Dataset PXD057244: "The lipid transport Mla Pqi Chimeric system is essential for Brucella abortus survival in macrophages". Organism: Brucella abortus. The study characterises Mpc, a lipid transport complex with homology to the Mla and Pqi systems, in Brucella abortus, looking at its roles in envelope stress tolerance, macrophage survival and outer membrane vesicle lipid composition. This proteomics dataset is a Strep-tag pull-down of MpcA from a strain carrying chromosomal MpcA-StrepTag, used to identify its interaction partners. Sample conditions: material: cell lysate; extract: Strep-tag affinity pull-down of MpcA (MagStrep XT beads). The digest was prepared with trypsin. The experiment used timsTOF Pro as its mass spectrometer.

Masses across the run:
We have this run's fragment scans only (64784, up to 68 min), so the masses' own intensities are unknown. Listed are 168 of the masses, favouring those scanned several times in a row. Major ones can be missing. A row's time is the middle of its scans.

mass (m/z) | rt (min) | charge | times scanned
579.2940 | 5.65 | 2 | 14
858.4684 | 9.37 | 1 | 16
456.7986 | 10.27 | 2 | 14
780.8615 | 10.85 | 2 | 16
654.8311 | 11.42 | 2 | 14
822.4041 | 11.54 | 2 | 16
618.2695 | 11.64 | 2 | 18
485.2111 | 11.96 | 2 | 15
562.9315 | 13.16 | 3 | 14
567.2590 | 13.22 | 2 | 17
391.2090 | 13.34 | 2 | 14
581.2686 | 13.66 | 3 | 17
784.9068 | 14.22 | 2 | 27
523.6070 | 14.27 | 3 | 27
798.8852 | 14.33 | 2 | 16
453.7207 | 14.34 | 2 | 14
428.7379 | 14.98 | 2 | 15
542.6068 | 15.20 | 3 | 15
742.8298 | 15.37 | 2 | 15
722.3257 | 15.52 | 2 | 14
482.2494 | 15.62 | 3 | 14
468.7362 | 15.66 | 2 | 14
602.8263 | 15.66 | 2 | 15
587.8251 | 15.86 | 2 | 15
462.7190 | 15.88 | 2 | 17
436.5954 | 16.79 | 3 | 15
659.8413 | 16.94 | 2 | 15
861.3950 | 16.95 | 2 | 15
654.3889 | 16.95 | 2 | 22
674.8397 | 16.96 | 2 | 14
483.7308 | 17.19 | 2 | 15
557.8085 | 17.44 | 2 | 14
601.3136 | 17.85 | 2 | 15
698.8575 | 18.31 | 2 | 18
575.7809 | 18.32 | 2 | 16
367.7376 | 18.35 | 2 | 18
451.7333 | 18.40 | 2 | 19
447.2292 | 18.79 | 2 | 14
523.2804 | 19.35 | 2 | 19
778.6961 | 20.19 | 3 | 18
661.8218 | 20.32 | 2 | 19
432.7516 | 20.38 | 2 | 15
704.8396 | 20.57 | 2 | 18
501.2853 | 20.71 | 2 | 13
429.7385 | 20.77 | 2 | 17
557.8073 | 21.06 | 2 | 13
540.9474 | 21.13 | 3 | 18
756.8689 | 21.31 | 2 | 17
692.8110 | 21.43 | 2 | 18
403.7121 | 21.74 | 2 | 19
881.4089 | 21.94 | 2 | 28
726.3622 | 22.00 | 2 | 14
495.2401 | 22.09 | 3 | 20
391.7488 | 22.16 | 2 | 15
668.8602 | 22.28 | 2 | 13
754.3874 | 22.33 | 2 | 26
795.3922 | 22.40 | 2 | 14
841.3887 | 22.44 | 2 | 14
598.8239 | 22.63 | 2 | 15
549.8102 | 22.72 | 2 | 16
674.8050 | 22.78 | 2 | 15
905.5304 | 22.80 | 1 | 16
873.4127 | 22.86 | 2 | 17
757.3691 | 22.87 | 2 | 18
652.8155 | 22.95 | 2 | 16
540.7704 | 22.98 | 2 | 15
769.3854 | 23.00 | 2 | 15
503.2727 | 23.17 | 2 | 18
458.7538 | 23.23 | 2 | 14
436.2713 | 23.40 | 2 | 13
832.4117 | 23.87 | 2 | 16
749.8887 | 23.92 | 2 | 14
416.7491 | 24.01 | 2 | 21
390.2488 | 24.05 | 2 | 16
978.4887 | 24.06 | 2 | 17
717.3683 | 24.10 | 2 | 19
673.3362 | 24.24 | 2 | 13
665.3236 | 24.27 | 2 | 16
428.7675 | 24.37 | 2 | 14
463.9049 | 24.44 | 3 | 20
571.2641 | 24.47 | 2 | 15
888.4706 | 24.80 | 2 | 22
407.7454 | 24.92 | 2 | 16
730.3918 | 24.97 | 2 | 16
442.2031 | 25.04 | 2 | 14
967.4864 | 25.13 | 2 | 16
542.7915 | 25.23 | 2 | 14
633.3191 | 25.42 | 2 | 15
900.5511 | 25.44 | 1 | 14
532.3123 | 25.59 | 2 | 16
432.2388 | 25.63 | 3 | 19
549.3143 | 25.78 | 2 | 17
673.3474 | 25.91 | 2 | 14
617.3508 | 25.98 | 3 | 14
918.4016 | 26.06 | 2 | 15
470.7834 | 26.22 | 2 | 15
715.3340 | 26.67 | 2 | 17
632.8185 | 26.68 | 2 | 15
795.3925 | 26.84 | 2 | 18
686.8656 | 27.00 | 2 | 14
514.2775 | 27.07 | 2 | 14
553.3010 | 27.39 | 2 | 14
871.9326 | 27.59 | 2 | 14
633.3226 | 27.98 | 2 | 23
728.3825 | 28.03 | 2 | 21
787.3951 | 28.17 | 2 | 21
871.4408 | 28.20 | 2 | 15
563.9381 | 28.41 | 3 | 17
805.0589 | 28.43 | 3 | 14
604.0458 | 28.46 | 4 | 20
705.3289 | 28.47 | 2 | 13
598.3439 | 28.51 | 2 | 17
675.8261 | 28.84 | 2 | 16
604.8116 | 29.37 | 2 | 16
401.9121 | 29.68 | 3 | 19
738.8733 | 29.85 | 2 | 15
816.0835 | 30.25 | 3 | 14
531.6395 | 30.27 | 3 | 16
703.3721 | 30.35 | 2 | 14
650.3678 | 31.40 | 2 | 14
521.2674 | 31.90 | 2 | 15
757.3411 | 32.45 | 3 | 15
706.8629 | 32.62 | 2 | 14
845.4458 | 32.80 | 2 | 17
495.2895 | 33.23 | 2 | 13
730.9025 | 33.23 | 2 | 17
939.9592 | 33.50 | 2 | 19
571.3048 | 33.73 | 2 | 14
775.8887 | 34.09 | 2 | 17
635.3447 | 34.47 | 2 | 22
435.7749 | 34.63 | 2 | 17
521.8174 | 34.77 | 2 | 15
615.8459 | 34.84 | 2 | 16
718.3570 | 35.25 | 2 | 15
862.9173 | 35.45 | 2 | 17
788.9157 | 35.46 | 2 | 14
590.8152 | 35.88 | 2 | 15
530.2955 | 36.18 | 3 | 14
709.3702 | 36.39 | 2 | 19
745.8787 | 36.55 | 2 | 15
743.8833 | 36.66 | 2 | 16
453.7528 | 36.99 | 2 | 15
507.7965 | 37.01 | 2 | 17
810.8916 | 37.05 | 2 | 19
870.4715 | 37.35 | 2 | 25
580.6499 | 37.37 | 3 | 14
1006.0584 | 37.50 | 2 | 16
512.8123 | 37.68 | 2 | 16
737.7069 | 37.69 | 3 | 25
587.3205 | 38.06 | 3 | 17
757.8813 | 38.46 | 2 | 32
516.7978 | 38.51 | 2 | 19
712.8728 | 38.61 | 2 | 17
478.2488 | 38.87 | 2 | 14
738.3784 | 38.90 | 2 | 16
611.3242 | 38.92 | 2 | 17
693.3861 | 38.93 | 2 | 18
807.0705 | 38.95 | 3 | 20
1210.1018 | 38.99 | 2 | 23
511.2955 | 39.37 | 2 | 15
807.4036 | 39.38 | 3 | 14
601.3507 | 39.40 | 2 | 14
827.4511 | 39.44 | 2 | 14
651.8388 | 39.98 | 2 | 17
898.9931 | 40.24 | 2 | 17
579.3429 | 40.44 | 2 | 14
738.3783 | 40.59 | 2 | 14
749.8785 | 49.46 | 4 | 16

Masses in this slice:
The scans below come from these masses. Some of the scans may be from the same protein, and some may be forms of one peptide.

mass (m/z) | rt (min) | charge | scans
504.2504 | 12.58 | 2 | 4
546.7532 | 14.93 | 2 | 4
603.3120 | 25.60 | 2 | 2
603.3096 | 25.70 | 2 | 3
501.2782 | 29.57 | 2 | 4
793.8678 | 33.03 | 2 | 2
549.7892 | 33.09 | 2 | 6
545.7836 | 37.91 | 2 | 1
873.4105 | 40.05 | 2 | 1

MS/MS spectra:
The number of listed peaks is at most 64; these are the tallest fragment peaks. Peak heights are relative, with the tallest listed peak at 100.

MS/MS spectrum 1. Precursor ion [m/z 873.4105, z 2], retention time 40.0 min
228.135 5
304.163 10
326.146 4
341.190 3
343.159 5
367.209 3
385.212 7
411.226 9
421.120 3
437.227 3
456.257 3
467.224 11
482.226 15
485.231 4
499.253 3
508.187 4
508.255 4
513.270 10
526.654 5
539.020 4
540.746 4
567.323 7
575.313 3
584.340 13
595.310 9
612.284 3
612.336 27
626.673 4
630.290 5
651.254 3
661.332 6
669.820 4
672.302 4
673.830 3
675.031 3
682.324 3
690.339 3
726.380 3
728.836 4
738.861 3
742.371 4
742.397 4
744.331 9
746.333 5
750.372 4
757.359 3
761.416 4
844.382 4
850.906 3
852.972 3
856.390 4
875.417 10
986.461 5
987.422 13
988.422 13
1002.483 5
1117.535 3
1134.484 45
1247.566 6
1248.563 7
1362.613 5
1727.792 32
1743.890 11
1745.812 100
Putative peptide: VGVENLFNENYYER
Probability correct: 99%
Source protein: Heme transporter BhuA (bhuA, Q576D7)
Fragment assignments: 304.16 y2, 385.21 b4, 467.22 y3, 482.23 b5-NH3, 499.25 b5, 584.34 a6, 595.31 b6-NH3, 612.28 y4-H2O, 612.34 b6, 630.29 y4, 672.30 y10-H2O(2+), 742.37 b7-NH3, 744.33 y5, 987.42 y7, 988.42 y7 iso1, 1002.48 b9, 1134.48 y8, 1247.57 y9, 1248.56 y9 iso1, 1745.81 precursor

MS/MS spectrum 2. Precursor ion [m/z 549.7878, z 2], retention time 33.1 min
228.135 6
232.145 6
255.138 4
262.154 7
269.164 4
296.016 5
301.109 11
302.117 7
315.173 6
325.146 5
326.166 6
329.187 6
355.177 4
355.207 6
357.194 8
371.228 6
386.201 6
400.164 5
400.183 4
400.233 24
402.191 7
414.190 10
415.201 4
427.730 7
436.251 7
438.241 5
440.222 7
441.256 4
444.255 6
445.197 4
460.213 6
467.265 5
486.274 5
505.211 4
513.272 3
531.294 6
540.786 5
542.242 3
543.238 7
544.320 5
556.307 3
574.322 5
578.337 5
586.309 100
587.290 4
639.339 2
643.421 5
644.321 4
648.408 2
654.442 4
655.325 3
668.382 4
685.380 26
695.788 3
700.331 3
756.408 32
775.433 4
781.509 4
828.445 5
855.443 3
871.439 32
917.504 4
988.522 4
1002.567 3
Putative peptide: GGIDAVWAPGR
Probability correct: 99%
Source protein: Heme transporter BhuA (bhuA, Q576D7)
Fragment assignments: 228.14 b3, 232.15 y2, 325.15 b4-H2O, 329.19 y3, 355.18 internal-WAP, 357.19 internal-AVW, 400.23 y4, 513.27 b6, 540.79 precursor-H2O(2+), 586.31 y5, 685.38 y6, 756.41 y7, 871.44 y8

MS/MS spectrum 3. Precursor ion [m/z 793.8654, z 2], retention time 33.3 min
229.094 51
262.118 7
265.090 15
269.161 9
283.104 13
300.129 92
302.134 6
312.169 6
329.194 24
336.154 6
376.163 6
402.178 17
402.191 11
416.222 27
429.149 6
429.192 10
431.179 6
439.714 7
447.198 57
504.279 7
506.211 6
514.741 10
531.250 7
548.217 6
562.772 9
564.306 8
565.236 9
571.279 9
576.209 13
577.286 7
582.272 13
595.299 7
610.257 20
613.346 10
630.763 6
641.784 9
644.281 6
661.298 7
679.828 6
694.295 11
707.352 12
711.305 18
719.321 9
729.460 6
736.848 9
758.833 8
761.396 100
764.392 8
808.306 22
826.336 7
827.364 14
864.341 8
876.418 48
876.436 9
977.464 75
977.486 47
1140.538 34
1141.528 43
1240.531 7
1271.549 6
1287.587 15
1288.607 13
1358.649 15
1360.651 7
Putative peptide: NNAFYTDPTFSPGR
Probability correct: 99%
Source protein: Heme transporter BhuA (bhuA, Q576D7)
Fragment assignments: 229.09 b2, 283.10 b3-NH3, 300.13 b3, 312.17 y3-NH3, 329.19 y3, 336.15 internal-TFS, 416.22 y4, 429.19 b4-H2O, 447.20 b4, 610.26 b5, 679.83 y12(2+), 694.30 b6-NH3, 711.31 b6, 736.85 y13(2+), 761.40 y7, 826.34 b7, 876.42 y8, 977.46 y9, 1140.54 y10, 1240.53 b11-H2O, 1287.59 y11, 1358.65 y12

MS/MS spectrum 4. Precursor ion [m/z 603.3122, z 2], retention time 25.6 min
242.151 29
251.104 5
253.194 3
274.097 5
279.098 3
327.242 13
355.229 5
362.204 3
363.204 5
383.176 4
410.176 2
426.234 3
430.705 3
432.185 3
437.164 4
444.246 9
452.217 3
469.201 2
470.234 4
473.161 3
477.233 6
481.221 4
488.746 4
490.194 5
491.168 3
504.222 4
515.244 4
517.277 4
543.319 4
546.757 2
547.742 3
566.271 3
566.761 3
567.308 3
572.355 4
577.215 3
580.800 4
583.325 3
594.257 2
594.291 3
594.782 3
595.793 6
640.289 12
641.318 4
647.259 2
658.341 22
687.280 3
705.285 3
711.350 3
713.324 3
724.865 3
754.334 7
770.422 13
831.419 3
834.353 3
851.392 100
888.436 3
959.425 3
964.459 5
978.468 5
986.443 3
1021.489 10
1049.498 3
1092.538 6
Putative peptide: IAGLPNYDSQK
Probability correct: 99%
Source protein: Heme transporter BhuA (bhuA, Q576D7)
Fragment assignments: 242.15 b3, 251.10 internal-YD-CO, 279.10 internal-YD, 355.23 b4, 362.20 y3, 477.23 y4, 490.19 internal-PNYD, 640.29 y5, 705.29 internal-PNYDSQ, 754.33 y6, 834.35 y7-NH3, 851.39 y7, 964.46 y8, 1021.49 y9, 1092.54 y10

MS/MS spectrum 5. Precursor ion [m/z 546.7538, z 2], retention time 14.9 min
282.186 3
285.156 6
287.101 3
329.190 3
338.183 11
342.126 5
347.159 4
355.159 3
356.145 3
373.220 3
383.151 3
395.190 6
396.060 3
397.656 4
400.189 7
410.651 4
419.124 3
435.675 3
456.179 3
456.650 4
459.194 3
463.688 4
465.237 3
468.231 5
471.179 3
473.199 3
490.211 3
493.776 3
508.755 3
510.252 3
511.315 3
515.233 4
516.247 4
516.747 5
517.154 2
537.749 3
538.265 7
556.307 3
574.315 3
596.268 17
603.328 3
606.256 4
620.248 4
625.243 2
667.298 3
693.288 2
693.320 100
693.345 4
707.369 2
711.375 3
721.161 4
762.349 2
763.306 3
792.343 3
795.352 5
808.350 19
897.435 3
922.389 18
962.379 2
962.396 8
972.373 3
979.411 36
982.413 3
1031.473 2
Putative peptide: LGNDPEEYR
Probability correct: 99%
Source protein: Heme transporter BhuA (bhuA, Q576D7)
Fragment assignments: 285.16 b3, 287.10 internal-GND, 338.18 y2, 347.16 y5(2+), 356.15 internal-PEE, 383.15 b4-NH3, 490.21 y8(2+), 537.75 precursor-H2O(2+), 596.27 y4, 693.32 y5, 808.35 y6, 922.39 y7, 962.38 y8-NH3, 979.41 y8

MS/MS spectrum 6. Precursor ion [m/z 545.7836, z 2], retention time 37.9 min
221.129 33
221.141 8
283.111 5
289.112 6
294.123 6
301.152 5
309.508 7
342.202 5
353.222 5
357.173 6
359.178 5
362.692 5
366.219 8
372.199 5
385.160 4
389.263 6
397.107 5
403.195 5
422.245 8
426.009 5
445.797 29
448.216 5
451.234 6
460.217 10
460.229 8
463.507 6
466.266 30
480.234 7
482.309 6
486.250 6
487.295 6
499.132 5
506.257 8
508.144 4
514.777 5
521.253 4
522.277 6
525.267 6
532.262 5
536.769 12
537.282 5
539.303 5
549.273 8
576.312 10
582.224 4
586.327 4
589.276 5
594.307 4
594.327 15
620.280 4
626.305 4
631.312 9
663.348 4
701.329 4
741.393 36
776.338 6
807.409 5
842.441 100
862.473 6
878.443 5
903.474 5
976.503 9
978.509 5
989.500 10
Putative peptide: TFTFQTAFK
Probability correct: 99%
Source protein: Heme transporter BhuA (bhuA, Q576D7)
Fragment assignments: 221.13 a2, 301.15 internal-QTA, 448.22 internal-FQTA, 466.27 y4, 486.25 y8-H2O(2+), 576.31 y5-H2O, 594.33 y5, 741.39 y6, 842.44 y7

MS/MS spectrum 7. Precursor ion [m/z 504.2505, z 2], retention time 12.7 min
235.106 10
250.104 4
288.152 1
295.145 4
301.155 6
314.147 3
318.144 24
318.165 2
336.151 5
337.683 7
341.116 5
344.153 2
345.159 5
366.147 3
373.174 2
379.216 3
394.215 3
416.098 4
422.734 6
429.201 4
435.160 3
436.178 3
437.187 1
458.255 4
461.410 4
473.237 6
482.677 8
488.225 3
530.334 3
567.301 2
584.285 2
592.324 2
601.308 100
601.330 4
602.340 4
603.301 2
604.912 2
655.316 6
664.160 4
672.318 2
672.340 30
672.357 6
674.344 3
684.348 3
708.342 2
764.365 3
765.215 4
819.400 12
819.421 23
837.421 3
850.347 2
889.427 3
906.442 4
Putative peptide: TSFAPSQNR
Probability correct: 99%
Source protein: Heme transporter BhuA (bhuA, Q576D7)
Fragment assignments: 235.11 internal-SF, 301.16 y5(2+), 318.14 b3-H2O, 336.15 b3, 584.29 y5-NH3, 601.31 y5, 655.32 y6-NH3, 672.34 y6, 819.42 y7, 889.43 y8-NH3, 906.44 y8

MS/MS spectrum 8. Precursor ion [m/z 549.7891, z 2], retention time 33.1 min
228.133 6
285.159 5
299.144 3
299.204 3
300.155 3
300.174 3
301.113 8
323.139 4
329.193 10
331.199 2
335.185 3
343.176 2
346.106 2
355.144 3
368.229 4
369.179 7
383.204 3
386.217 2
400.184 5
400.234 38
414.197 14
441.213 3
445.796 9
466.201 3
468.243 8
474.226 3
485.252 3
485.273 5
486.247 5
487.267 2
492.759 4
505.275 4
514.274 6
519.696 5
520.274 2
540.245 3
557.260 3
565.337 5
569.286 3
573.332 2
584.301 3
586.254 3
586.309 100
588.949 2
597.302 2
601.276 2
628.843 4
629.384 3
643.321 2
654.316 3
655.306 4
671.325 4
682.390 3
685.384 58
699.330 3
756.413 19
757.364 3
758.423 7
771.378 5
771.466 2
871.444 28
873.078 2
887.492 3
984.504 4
The same precursor as scan 2 and at about the same time. Recurring here: scan 2's b3, y3, y4, y5, y6, y7 and y8.
Putative peptide: GGIDAVWAPGR
Probability correct: 99%
Source protein: Heme transporter BhuA (bhuA, Q576D7)
Fragment assignments: 228.13 b3, 300.16 internal-IDA, 329.19 y3, 383.20 y4-NH3, 400.23 y4, 414.20 b5, 492.76 y9(2+), 569.29 y5-NH3, 586.31 y5, 685.38 y6, 756.41 y7, 871.44 y8

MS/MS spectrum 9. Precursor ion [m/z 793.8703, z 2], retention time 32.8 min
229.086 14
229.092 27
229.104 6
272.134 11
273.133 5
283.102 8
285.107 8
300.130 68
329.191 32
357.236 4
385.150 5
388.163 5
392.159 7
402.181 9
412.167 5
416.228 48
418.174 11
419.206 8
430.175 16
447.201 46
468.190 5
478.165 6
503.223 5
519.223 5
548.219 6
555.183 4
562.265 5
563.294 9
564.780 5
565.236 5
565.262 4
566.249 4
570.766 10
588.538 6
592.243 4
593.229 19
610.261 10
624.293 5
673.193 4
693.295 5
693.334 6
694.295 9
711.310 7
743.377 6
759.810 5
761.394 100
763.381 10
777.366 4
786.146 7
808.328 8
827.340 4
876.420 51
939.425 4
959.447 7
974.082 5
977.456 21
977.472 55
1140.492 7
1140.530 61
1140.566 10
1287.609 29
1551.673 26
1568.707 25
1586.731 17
The same precursor as scan 3 and at about the same time. Shared peaks include scan 3's b6, y3, y4, y7, y8, y9, y10 and y11.
Putative peptide: NNAFYTDPTFSPGR
Probability correct: 99%
Source protein: Heme transporter BhuA (bhuA, Q576D7)
Fragment assignments: 229.09 b2, 272.13 a3, 283.10 b3-NH3, 300.13 b3, 329.19 y3, 416.23 y4, 419.21 a4, 430.18 b4-NH3, 447.20 b4, 563.29 y5, 570.77 y10(2+), 592.24 b5-H2O, 593.23 b5-NH3, 610.26 b5, 693.30 b6-H2O, 711.31 b6, 743.38 y7-H2O, 761.39 y7, 808.33 b7-H2O, 876.42 y8, 959.45 y9-H2O, 977.47 y9, 1140.53 y10, 1287.61 y11, 1586.73 precursor

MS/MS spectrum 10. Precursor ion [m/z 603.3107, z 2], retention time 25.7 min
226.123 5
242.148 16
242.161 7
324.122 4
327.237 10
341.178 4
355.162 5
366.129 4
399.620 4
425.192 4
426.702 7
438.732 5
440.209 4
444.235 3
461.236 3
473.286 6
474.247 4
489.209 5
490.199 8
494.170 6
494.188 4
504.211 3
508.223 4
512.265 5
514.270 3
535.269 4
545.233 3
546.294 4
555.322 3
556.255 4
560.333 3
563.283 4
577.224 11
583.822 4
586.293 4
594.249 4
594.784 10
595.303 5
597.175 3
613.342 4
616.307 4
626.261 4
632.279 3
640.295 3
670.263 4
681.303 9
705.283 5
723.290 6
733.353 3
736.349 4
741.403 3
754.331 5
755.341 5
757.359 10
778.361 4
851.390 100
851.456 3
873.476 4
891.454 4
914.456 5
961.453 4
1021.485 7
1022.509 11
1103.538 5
Same precursor as scan 4 and at about the same time. The peaks in common include that scan's b3, y5, y6, y7 and y9.
Putative peptide: IAGLPNYDSQK
Probability correct: 99%
Source protein: Heme transporter BhuA (bhuA, Q576D7)
Fragment assignments: 242.15 b3, 366.13 internal-YDS, 494.19 internal-YDSQ, 577.22 internal-PNYDS, 640.30 y5, 705.28 internal-PNYDSQ, 754.33 y6, 851.39 y7, 1021.49 y9

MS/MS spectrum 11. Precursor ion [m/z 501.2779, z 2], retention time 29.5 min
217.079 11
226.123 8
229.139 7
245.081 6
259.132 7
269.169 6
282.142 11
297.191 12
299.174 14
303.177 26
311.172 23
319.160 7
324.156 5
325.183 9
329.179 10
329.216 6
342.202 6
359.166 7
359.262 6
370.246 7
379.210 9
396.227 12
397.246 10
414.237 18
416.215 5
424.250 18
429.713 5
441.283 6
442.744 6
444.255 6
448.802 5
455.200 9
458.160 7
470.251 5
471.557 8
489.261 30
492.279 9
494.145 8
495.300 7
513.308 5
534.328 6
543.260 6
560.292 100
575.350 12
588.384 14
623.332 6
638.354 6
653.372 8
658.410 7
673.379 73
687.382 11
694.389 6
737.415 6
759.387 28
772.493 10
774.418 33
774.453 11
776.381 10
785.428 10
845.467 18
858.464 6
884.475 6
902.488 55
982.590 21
Putative peptide: VGATLAWAGR
Probability correct: 99%
Source protein: Heme transporter BhuA (bhuA, Q576D7)
Fragment assignments: 303.18 y3, 311.17 b4-H2O, 329.18 b4, 379.21 y7-NH3(2+), 414.24 y8-H2O(2+), 424.25 b5-H2O, 442.74 y9-H2O(2+), 489.26 y4, 492.28 precursor-H2O(2+), 495.30 b6-H2O, 513.31 b6, 543.26 y5-NH3, 560.29 y5, 673.38 y6, 774.42 y7, 845.47 y8, 884.48 y9-H2O, 902.49 y9

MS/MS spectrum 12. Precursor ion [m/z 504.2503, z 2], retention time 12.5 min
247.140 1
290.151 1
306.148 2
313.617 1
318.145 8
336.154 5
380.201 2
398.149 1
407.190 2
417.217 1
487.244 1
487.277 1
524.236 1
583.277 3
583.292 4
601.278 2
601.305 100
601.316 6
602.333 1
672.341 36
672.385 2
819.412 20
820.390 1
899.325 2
Same precursor as scan 7 and at about the same time. The peaks in common include scan 7's b3, y5, y6 and y7.
Putative peptide: TSFAPSQNR
Probability correct: 99%
Source protein: Heme transporter BhuA (bhuA, Q576D7)
Fragment assignments: 318.15 b3-H2O, 336.15 b3, 407.19 b4, 417.22 y3, 583.29 y5-H2O, 601.31 y5, 672.34 y6, 819.41 y7

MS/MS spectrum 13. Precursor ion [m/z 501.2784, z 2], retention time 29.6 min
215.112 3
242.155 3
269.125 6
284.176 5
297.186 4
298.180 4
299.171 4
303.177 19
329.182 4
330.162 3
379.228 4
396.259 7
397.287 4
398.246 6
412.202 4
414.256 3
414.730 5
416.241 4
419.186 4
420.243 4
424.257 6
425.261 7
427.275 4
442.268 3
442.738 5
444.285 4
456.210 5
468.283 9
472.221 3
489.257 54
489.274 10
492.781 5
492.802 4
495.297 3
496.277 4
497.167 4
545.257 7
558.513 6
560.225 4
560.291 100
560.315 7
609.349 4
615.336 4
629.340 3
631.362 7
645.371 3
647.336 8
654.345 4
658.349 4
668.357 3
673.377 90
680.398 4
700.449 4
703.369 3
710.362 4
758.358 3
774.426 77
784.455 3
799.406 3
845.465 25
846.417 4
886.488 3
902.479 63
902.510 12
Same precursor as scan 11 and at about the same time. Recurring here: that scan's b4, y3, y4, y5, y6, y7, y8 and y9.
Putative peptide: VGATLAWAGR
Probability correct: 99%
Source protein: Heme transporter BhuA (bhuA, Q576D7)
Fragment assignments: 215.11 y2-NH3, 303.18 y3, 329.18 b4, 424.26 b5-H2O, 442.27 b5, 442.74 y9-H2O(2+), 489.26 y4, 495.30 b6-H2O, 560.29 y5, 673.38 y6, 774.43 y7, 845.47 y8, 902.48 y9

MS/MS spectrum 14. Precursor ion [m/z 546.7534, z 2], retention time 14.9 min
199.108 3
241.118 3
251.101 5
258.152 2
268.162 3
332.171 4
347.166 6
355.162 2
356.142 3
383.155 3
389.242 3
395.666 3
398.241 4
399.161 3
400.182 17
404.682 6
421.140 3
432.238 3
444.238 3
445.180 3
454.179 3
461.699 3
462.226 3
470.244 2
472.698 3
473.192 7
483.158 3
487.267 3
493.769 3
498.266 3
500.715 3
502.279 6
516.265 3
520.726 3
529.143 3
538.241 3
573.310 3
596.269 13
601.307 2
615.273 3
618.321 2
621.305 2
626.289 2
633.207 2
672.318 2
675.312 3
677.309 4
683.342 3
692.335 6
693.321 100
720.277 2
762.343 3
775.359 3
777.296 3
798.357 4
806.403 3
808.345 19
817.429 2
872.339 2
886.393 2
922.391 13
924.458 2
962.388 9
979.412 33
Same precursor as scan 5 and at about the same time. Shared peaks include scan 5's y4, y5, y5(2+), y6, y7 and y8.
Putative peptide: LGNDPEEYR
Probability correct: 99%
Source protein: Heme transporter BhuA (bhuA, Q576D7)
Fragment assignments: 347.17 y5(2+), 383.16 b4-NH3, 400.18 b4, 404.68 y6(2+), 461.70 y7(2+), 538.24 precursor-NH3(2+), 596.27 y4, 675.31 y5-H2O, 693.32 y5, 808.35 y6, 922.39 y7, 962.39 y8-NH3, 979.41 y8

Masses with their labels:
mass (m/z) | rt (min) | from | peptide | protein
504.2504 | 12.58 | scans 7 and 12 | TSFAPSQNR | bhuA
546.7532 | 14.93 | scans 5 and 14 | LGNDPEEYR | bhuA
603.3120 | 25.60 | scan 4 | IAGLPNYDSQK | bhuA
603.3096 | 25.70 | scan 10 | IAGLPNYDSQK | bhuA
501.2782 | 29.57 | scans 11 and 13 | VGATLAWAGR | bhuA
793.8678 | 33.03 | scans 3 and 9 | NNAFYTDPTFSPGR | bhuA
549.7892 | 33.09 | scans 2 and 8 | GGIDAVWAPGR | bhuA
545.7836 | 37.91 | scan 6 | TFTFQTAFK | bhuA
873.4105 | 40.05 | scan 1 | VGVENLFNENYYER | bhuA

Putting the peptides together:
- Scans 1, 2, 3, 4, 5, 6, 7, 8, 9, 10, 11, 12, 13 and 14: 8 peptides of Heme transporter BhuA (bhuA, Q576D7). These scans cover residues 451-464, 490-509, 571-580 and 618-660 of its 661 residues.